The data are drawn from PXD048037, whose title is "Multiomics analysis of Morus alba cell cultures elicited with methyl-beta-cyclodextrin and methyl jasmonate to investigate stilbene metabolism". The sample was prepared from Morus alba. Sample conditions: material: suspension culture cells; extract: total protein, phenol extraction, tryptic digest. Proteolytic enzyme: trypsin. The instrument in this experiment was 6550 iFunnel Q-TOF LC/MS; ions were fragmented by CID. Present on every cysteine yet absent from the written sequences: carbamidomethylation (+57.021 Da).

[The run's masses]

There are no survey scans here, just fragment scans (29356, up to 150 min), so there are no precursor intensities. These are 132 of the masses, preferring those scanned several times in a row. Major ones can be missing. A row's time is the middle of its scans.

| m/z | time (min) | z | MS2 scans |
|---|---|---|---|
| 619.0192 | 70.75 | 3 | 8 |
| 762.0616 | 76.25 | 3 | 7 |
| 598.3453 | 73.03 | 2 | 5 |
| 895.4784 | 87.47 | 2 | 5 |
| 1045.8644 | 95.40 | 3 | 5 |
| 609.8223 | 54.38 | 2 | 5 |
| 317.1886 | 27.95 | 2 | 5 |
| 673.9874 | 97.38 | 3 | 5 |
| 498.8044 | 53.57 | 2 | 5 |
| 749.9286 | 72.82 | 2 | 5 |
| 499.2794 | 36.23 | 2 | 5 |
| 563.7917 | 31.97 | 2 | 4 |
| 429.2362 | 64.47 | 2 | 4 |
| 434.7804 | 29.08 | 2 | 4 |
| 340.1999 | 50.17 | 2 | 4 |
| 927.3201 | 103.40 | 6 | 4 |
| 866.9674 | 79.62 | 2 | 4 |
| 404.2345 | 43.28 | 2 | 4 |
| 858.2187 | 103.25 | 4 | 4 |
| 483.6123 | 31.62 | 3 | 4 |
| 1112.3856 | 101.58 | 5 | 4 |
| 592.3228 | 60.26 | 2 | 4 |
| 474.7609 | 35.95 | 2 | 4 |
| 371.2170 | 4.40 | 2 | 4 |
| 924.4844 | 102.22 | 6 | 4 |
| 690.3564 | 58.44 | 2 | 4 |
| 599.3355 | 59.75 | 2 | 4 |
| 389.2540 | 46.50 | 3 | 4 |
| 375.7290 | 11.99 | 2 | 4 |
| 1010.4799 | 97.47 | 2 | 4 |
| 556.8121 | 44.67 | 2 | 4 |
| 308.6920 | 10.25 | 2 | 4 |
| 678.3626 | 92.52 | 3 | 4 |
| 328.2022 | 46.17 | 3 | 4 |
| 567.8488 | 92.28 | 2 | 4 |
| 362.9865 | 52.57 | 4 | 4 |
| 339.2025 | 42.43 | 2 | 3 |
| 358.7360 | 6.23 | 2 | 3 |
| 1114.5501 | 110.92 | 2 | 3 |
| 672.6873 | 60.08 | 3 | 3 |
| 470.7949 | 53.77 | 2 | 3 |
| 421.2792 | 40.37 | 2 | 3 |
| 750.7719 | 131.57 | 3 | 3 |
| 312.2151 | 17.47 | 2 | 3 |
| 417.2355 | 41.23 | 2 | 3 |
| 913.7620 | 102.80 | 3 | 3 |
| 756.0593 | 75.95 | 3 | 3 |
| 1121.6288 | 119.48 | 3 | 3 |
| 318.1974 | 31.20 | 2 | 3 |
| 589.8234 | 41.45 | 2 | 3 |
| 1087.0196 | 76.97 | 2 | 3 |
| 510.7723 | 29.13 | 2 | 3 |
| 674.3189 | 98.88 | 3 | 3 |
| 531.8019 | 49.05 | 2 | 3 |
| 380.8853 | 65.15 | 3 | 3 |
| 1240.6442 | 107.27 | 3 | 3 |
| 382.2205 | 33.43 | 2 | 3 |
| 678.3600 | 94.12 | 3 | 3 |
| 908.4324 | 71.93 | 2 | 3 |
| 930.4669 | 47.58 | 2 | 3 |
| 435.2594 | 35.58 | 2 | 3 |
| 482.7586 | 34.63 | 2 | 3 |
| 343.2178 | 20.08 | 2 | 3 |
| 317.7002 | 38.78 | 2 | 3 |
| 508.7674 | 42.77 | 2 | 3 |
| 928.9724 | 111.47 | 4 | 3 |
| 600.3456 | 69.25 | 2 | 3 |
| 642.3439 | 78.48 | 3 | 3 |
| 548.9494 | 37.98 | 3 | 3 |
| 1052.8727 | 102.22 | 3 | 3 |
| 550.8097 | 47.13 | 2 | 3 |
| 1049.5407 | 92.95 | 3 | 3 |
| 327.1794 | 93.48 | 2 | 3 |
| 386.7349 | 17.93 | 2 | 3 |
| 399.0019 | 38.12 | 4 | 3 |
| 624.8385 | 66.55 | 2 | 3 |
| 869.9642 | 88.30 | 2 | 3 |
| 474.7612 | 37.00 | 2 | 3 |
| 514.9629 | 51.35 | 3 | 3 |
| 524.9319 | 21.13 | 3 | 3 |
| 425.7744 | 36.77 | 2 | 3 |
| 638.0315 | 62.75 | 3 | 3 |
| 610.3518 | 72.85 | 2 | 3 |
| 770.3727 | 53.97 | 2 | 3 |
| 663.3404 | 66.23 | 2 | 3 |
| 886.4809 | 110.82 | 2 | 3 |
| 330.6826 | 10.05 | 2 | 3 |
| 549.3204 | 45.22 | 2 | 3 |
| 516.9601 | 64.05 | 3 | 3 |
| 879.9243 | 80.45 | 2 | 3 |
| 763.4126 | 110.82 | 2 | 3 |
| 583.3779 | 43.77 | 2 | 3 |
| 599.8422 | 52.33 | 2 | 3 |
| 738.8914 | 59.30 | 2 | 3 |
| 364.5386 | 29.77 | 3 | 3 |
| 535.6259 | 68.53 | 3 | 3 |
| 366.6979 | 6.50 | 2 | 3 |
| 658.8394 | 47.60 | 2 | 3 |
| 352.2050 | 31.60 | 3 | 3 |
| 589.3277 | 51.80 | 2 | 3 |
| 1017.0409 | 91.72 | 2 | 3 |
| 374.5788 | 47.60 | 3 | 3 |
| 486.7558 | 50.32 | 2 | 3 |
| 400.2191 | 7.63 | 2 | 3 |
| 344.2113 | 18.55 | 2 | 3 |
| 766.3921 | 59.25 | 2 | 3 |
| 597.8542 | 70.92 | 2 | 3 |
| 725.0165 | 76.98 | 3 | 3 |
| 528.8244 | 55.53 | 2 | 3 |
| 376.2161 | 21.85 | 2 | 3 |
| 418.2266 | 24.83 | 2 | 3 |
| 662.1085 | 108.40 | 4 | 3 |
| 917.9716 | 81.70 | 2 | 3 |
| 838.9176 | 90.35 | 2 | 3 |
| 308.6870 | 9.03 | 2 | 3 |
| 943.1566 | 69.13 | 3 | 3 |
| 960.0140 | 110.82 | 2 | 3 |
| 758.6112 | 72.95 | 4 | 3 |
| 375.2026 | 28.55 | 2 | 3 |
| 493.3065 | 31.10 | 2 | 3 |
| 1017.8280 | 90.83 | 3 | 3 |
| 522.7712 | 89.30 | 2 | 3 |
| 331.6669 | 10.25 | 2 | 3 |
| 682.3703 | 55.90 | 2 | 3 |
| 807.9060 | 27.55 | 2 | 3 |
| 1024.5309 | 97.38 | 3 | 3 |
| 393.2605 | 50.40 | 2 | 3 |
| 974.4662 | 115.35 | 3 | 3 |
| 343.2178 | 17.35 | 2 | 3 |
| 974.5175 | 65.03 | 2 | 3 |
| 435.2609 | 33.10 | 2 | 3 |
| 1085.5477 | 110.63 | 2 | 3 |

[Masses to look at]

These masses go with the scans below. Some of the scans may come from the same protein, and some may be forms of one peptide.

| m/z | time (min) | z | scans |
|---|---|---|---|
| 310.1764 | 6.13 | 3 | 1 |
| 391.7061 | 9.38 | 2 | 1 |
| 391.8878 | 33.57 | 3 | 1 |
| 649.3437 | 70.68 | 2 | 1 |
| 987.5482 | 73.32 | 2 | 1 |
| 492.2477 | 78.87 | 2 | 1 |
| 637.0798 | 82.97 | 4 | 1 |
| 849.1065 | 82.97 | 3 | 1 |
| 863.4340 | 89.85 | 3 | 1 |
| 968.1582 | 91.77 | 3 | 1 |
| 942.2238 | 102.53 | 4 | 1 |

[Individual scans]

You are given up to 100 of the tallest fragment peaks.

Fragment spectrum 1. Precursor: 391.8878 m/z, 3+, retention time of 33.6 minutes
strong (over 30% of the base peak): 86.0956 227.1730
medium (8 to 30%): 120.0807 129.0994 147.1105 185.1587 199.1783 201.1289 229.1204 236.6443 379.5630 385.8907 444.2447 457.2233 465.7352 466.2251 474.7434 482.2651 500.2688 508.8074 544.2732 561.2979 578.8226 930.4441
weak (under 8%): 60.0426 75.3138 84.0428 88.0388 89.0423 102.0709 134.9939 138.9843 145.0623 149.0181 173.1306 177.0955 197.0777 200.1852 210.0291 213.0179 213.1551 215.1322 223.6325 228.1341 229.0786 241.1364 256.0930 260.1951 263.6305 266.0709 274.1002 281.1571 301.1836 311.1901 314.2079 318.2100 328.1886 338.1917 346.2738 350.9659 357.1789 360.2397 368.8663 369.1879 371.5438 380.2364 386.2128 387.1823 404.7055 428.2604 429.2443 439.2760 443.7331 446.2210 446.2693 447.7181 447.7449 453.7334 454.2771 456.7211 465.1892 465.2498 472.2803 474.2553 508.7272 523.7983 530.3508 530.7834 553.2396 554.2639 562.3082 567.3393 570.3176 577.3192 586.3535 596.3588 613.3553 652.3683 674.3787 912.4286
Labelled peaks: 147.11 -> y1 +K, 318.21 -> y2 +K[Carbamyl], 446.27 -> y3 +Q, 561.30 -> y4 +D, 281.16 -> y4++, 674.38 -> y5 +L, 530.78 -> y9++, 227.17 -> b2 +LI, 314.21 -> b3 +S, 500.27 -> b5 +GE, 613.36 -> b6 +L, 301.18 -> y2-NH3, 428.26 -> y3-H2O, 429.24 -> y3-NH3, 544.27 -> y4-NH3, 930.44 -> y8-NH3, 465.74 -> y8-NH3++, 482.27 -> b5-H2O, 199.18 -> a2, 385.89 -> parent-H2O+++, 386.21 -> parent-NH3+++, 256.09 -> SGE-H2O internal, 274.10 -> SGE internal, 387.18 -> ISGE internal, 84.04 -> imm(E-H2O), 86.10 -> imm(L/I), 88.04 -> imm(D)
Proposed peptides:
#1 LISGELDQK[Carbamyl]K | 0.85

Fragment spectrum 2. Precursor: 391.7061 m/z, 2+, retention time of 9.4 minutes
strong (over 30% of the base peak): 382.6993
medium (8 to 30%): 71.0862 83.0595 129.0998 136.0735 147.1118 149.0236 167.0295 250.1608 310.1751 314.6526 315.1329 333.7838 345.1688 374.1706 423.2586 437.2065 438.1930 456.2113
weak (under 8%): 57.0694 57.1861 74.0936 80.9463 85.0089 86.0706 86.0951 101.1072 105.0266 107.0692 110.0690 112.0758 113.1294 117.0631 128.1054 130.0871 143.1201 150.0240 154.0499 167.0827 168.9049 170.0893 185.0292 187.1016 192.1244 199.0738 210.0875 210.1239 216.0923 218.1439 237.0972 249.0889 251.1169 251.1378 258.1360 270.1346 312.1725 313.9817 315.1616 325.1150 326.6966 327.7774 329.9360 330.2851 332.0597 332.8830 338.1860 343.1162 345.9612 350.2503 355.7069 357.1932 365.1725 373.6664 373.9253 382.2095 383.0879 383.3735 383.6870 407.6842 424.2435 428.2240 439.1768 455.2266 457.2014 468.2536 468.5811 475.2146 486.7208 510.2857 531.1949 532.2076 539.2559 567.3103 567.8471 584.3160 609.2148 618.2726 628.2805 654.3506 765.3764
Labelled peaks: 147.11 -> y1 +K, 310.18 -> y2 +Y, 423.26 -> y3 +L, 510.29 -> y4 +S, 567.31 -> y5 +G, 654.35 -> y6 +S, 130.09 -> y1-NH3, 199.07 -> b2-NH3, 455.23 -> b5-H2O, 456.21 -> b5-NH3, 382.70 -> parent-H2O++, 86.10 -> imm(L/I), 101.11 -> imm(K), 136.07 -> imm(Y)
Proposed peptides:
#1 QSGSLYK | 0.98

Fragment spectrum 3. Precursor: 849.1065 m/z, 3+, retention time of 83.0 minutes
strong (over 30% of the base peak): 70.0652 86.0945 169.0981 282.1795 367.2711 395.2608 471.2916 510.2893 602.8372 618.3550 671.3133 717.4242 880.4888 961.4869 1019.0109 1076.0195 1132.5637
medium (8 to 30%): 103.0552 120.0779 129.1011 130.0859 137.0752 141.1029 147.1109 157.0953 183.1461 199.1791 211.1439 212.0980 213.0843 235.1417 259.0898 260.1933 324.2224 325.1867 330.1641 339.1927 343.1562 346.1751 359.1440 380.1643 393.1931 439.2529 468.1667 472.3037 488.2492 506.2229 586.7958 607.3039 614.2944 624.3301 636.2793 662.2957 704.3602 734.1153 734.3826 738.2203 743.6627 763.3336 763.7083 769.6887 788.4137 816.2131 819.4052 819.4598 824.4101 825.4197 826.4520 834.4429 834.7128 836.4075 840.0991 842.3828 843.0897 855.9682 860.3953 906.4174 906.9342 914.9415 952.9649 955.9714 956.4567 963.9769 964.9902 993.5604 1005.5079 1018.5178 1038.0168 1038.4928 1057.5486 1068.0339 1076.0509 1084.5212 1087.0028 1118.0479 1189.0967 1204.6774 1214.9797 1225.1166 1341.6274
Labelled peaks: 147.11 -> y1 +K, 260.19 -> y2 +L, 471.29 -> y4 +PN, 618.36 -> y5 +F, 717.42 -> y6 +V, 880.49 -> y7 +Y, 993.56 -> y8 +L, 1204.68 -> y10 +PN, 602.84 -> y10++, 961.49 -> y16++, 1018.52 -> y17++ +N, 1076.02 -> y18++ +D, 1132.56 -> y19++ +I, 1189.10 -> y20++ +L, 825.42 -> y21+++ +P, 169.10 -> b2 +AP, 282.18 -> b3 +L, 395.26 -> b4 +I, 510.29 -> b5 +D, 624.33 -> b6 +N, 836.41 -> b8 +PD, 1341.63 -> b12, 671.31 -> b12++, 914.94 -> b16++, 1038.02 -> b18++ +VF, 129.10 -> y1-H2O, 130.09 -> y1-NH3, 952.96 -> y16-NH3++, 607.30 -> b6-NH3, 704.36 -> b7-NH3, 824.41 -> b15-H2O++, 906.42 -> b16-NH3++, 955.97 -> b17-NH3++, 141.10 -> a2, 367.27 -> a4, 843.09 -> parent-H2O+++, 211.14 -> PL internal, 213.08 -> PD internal, 325.19 -> PNL internal, 439.25 -> PLID internal, 488.25 -> PDFK internal, 506.22 -> DFKD internal, 734.38 -> PNLYVF internal, 70.07 -> imm(P), 86.09 -> imm(L/I), 120.08 -> imm(F), 1019.01 -> y17++ isotope
Proposed peptides:
#1 APLIDNPDFKDDPNLYVFPNLK | 0.99

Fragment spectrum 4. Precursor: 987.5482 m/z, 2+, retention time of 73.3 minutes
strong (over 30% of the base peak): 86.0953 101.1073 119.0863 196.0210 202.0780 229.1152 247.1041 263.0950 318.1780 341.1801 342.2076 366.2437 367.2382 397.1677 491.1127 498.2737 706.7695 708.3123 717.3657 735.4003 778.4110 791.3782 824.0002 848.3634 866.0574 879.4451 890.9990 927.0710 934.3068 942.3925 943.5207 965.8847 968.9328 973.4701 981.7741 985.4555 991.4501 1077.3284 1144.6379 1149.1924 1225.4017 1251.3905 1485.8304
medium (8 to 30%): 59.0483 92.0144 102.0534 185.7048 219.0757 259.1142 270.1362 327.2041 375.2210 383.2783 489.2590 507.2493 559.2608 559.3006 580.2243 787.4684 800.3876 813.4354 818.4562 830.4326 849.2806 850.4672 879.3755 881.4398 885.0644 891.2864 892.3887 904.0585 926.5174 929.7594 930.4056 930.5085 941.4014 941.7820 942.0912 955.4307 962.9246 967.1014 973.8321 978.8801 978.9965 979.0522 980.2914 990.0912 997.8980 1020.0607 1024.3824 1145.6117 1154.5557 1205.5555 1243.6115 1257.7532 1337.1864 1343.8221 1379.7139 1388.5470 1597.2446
Labelled peaks: 375.22 -> y3 +VEK, 489.26 -> y4 +N, 717.37 -> y6 +ID, 383.28 -> b3 +ILR, 930.51 -> b8, 1144.64 -> b10 +TI, 1485.83 -> b13 +LID, 813.44 -> y7-NH3, 926.52 -> y8-NH3, 366.24 -> b3-NH3, 979.05 -> parent-NH3++, 86.10 -> imm(L/I), 101.11 -> imm(K), 102.05 -> imm(E)
Proposed peptides:
#1 ILRPDATYTILIDNVEK | 0.35

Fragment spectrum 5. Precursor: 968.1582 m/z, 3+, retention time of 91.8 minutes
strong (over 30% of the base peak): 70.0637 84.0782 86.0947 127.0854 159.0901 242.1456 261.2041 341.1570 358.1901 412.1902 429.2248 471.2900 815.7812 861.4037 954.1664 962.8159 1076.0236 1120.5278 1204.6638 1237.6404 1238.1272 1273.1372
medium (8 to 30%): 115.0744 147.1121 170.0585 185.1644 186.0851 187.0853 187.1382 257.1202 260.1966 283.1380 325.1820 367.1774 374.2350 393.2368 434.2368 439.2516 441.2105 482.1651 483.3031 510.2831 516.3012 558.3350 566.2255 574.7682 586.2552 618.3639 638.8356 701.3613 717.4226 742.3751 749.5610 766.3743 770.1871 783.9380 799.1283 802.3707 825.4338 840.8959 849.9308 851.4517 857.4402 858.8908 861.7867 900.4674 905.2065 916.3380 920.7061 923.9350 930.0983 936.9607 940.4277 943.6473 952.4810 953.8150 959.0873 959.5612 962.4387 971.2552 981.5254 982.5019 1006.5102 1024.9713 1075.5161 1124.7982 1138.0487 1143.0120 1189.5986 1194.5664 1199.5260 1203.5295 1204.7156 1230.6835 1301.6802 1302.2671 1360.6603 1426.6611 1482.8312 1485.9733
Relative to scan 3, this peptide measures about 357.16 Da heavier. The peaks in common include that scan's y1, y2, y4, y5, y6, y10 and y18++.
Labelled peaks: 147.11 -> y1 +K, 260.20 -> y2 +L, 374.24 -> y3 +N, 471.29 -> y4 +P, 618.36 -> y5 +F, 717.42 -> y6 +V, 1204.66 -> y10, 1076.02 -> y18++, 1237.64 -> y21++ +PLI, 1273.14 -> y22++ +A, 358.19 -> b2 +WK[Carbamyl], 429.22 -> b3 +A, 434.24 -> b7++, 981.53 -> b8 +N, 1301.68 -> y11-H2O, 952.48 -> y16-H2O++, 341.16 -> b2-NH3, 412.19 -> b3-NH3, 840.90 -> b14-H2O++, 439.25 -> PLID internal, 70.06 -> imm(P), 86.09 -> imm(L/I), 159.09 -> imm(W)
Proposed peptides:
#1 WK[Carbamyl]APLIDNPDFKDDPNLYVFPNLK | 0.90

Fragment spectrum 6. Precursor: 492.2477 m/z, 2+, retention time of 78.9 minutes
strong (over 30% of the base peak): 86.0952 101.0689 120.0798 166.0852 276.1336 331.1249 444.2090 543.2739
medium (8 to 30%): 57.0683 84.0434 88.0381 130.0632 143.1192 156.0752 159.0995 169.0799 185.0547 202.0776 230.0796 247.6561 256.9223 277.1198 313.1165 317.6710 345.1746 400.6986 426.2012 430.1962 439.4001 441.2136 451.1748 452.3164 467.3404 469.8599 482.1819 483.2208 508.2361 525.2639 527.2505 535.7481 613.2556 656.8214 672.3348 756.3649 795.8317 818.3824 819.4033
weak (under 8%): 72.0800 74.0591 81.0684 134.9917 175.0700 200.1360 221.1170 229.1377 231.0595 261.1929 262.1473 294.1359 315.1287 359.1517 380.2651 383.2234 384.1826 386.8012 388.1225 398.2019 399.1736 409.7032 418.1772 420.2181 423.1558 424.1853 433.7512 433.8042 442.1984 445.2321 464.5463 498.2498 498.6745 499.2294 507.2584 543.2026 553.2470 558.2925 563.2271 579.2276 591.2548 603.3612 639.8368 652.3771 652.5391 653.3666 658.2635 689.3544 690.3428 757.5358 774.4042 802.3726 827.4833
Labelled peaks: 166.09 -> y1 +F, 441.21 -> y3 +FQ, 653.37 -> y5 +LV, 230.08 -> b2 +DN, 331.12 -> b3 +T, 444.21 -> b4 +L, 543.27 -> b5 +V, 690.34 -> b6 +F, 276.13 -> y2-H2O, 277.12 -> y2-NH3, 424.19 -> y3-NH3, 313.12 -> b3-H2O, 426.20 -> b4-H2O, 525.26 -> b5-H2O, 672.33 -> b6-H2O, 88.04 -> a1, 72.08 -> imm(V), 74.06 -> imm(T), 84.04 -> imm(Q-NH3), 86.10 -> imm(L/I), 120.08 -> imm(F)
Proposed peptides:
#1 DNTLVFQF | 0.98

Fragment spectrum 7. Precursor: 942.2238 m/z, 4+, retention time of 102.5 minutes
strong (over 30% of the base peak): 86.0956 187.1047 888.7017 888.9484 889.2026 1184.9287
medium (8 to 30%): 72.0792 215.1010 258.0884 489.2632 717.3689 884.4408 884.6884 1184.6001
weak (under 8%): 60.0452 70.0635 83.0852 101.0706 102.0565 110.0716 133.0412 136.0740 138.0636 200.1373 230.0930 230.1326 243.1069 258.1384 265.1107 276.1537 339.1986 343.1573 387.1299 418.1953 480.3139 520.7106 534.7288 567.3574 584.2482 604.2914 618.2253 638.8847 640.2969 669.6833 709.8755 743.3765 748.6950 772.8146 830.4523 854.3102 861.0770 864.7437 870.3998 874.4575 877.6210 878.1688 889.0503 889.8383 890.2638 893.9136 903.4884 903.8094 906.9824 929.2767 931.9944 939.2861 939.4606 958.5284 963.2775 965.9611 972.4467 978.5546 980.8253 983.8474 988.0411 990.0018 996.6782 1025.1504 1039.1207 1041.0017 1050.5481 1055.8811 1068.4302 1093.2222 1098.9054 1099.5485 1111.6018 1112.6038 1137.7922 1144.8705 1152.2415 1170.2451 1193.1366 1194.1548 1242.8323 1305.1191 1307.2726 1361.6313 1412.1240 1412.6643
Labelled peaks: 276.15 -> y2 +EK, 489.26 -> y4 +NV, 604.29 -> y5 +D, 717.37 -> y6 +I, 830.45 -> y7 +L, 874.46 -> y15++, 1111.60 -> y19++, 1193.14 -> y20++ +Y, 903.49 -> y23+++ +SHV, 983.85 -> y25+++ +QL, 1055.88 -> y27+++ +TD, 1098.91 -> y28+++ +E, 1152.24 -> y29+++ +C, 1184.60 -> y30+++ +P, 215.10 -> b2 +DV, 1361.63 -> b23++, 1093.22 -> b28+++, 258.14 -> y2-H2O, 978.55 -> y17-H2O++, 187.10 -> a2, 343.16 -> IDN internal, 387.13 -> PCE internal, 60.05 -> imm(S), 70.06 -> imm(P), 72.08 -> imm(V), 86.10 -> imm(L/I), 101.07 -> imm(Q), 110.07 -> imm(H), 133.04 -> imm(C(cam)), 136.07 -> imm(Y), 1184.93 -> y30+++ isotope
Proposed peptides:
#1 DVPCETDQLSHVYTFILRPDATYTILIDNVEK | 0.90

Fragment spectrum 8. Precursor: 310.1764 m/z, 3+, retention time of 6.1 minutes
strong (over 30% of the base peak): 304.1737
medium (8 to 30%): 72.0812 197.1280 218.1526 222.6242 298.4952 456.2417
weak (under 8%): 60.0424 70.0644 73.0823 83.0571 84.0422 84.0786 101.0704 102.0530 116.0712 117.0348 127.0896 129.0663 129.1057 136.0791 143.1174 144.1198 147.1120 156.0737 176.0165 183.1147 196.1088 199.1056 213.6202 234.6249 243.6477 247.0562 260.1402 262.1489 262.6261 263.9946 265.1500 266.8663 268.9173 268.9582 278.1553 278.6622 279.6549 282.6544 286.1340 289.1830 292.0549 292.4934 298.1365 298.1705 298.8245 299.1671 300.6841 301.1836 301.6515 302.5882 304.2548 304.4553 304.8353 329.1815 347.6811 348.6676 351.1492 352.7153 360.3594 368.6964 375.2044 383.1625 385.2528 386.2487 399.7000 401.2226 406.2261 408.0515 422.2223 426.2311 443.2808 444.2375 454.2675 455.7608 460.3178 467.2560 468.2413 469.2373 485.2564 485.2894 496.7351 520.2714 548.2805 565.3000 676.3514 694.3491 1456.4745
Labelled peaks: 147.11 -> y1 +K, 218.15 -> y2 +A, 444.24 -> y4 +PE, 222.62 -> y4++, 329.18 -> y3-H2O, 426.23 -> y4-H2O, 213.62 -> y4-H2O++, 467.26 -> b4-H2O, 468.24 -> b4-NH3, 234.62 -> b4-NH3++, 565.30 -> b5-NH3, 694.35 -> b6-NH3, 101.07 -> a1, 304.17 -> parent-H2O+++, 454.27 -> IKDP internal, 70.06 -> imm(P)
Proposed peptides:
#1 QIKDPEAK | 0.75

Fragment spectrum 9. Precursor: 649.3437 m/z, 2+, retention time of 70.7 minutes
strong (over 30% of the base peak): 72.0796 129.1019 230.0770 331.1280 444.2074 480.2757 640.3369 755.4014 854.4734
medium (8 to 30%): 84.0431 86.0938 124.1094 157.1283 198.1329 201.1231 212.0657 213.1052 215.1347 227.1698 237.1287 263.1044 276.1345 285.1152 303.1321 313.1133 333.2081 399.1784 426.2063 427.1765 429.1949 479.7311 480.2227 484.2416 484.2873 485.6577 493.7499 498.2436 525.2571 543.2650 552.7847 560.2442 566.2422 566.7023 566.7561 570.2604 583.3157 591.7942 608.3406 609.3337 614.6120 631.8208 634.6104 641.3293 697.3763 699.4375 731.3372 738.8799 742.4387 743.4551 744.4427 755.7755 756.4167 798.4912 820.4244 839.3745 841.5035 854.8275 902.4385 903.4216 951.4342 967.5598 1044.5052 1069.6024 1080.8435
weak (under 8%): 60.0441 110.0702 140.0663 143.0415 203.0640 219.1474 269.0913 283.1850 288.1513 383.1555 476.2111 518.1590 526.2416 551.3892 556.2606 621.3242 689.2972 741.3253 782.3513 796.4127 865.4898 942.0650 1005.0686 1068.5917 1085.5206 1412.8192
Relative to scan 6, the neutral mass is about 314.19 Da heavier. Recurring here: scan 6's b2, b3 and b4. Moved by the same mass: that scan's y1 to 480.28 (y4 here), y3 to 755.40 (y6 here), y5 to 967.56 (y8 here).
Labelled peaks: 333.21 -> y3 +SVK, 480.28 -> y4 +F, 608.34 -> y5 +Q, 755.40 -> y6 +F, 854.47 -> y7 +V, 967.56 -> y8 +L, 484.29 -> y8++, 1068.59 -> y9 +T, 230.08 -> b2 +DN, 331.13 -> b3 +T, 444.21 -> b4 +L, 129.10 -> y1-H2O, 583.32 -> y10-NH3++, 212.07 -> b2-H2O, 313.11 -> b3-H2O, 426.21 -> b4-H2O, 427.18 -> b4-NH3, 525.26 -> b5-H2O, 526.24 -> b5-NH3, 303.13 -> a3, 640.34 -> parent-H2O++, 276.13 -> FQ internal, 60.04 -> imm(S), 72.08 -> imm(V), 84.04 -> imm(Q-NH3), 86.09 -> imm(L/I)
Proposed peptides:
#1 DNTLVFQFSVK | 0.99

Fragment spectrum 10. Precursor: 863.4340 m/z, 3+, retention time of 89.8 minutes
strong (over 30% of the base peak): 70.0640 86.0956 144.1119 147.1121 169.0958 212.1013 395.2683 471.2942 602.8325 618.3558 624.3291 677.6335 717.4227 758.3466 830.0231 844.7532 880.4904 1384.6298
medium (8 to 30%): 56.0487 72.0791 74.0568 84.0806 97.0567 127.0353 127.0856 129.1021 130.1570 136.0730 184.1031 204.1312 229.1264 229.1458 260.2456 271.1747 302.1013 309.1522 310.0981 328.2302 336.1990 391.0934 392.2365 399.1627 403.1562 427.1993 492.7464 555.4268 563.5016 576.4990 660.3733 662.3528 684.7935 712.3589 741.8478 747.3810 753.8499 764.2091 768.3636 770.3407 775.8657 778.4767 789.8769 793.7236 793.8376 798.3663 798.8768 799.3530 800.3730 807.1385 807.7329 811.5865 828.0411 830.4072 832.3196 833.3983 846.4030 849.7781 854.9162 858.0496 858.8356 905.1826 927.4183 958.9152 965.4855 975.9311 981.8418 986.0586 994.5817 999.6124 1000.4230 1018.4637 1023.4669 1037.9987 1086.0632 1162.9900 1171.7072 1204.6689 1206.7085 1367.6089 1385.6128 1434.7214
Labelled peaks: no assignments
Proposed peptides: unknown

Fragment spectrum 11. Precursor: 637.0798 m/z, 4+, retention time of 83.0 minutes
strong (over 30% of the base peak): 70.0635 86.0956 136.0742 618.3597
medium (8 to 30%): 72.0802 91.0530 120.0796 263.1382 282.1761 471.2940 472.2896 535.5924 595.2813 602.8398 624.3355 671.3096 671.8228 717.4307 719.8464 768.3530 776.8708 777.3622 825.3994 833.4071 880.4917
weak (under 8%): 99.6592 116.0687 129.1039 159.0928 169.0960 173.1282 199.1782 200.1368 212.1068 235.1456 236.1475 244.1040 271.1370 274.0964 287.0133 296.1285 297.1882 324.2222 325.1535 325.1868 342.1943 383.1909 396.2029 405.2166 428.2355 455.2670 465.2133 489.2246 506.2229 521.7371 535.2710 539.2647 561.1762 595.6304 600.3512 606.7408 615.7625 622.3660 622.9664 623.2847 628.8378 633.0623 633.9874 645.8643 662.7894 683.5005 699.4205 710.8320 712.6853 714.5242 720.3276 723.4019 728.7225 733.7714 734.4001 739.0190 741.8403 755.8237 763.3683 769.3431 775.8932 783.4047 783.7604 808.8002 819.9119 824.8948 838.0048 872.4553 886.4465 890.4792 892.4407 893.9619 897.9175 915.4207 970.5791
The same neutral mass as scan 3, at another charge and at about the same time. The peaks in common include scan 3's b3, b6, b12++, y4, y5, y6, y7 and y10++.
Labelled peaks: 471.29 -> y4, 236.15 -> y4++, 618.36 -> y5 +F, 717.43 -> y6 +V, 880.49 -> y7 +Y, 602.84 -> y10++ +PNL, 169.10 -> b2 +AP, 282.18 -> b3 +L, 624.34 -> b6 +IDN, 671.31 -> b12++, 719.85 -> b13++ +P, 776.87 -> b14++ +N, 833.41 -> b15++ +L, 710.83 -> b13-H2O++, 768.35 -> b14-NH3++, 824.89 -> b15-NH3++, 235.15 -> YV-CO internal, 263.14 -> YV internal, 325.19 -> PNL internal, 506.22 -> DFKD internal, 70.06 -> imm(P), 72.08 -> imm(V), 86.10 -> imm(L/I), 120.08 -> imm(F), 136.07 -> imm(Y)
Proposed peptides:
#1 APLIDNPDFKDDPNLYVFPNLK | 0.90

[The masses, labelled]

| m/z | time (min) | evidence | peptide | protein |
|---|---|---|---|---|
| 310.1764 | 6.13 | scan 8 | QIKDPEAK (uncertain) | Calreticulin (W9RAX3), if the peptide is right |
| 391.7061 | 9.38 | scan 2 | QSGSLYK | Calreticulin (W9RAX3) |
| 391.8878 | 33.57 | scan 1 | LISGELDQK[Carbamyl]K | Calreticulin (W9RAX3) |
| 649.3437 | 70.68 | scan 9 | DNTLVFQFSVK | Calreticulin (W9RAX3) |
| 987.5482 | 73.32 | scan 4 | ILRPDATYTILIDNVEK (only a guess) | Calreticulin (W9RAX3), if the peptide is right |
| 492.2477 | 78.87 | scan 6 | DNTLVFQF | Calreticulin (W9RAX3) |
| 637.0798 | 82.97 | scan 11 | APLIDNPDFKDDPNLYVFPNLK | Calreticulin (W9RAX3) |
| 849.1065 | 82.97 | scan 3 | APLIDNPDFKDDPNLYVFPNLK | Calreticulin (W9RAX3) |
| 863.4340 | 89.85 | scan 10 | no label | - |
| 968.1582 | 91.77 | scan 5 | WK[Carbamyl]APLIDNPDFKDDPNLYVFPNLK | Calreticulin (W9RAX3) |
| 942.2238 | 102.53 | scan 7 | DVPCETDQLSHVYTFILRPDATYTILIDNVEK | Calreticulin (W9RAX3) |

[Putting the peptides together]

- Scans 1, 2, 3, 5, 6, 7, 9 and 11: 7 peptides of Calreticulin (L484_004111, W9RAX3, Morus notabilis). These scans cover residues 94-104, 118-127, 166-204 and 302-325 of its 438 residues. Scans 4 and 8 may belong here too.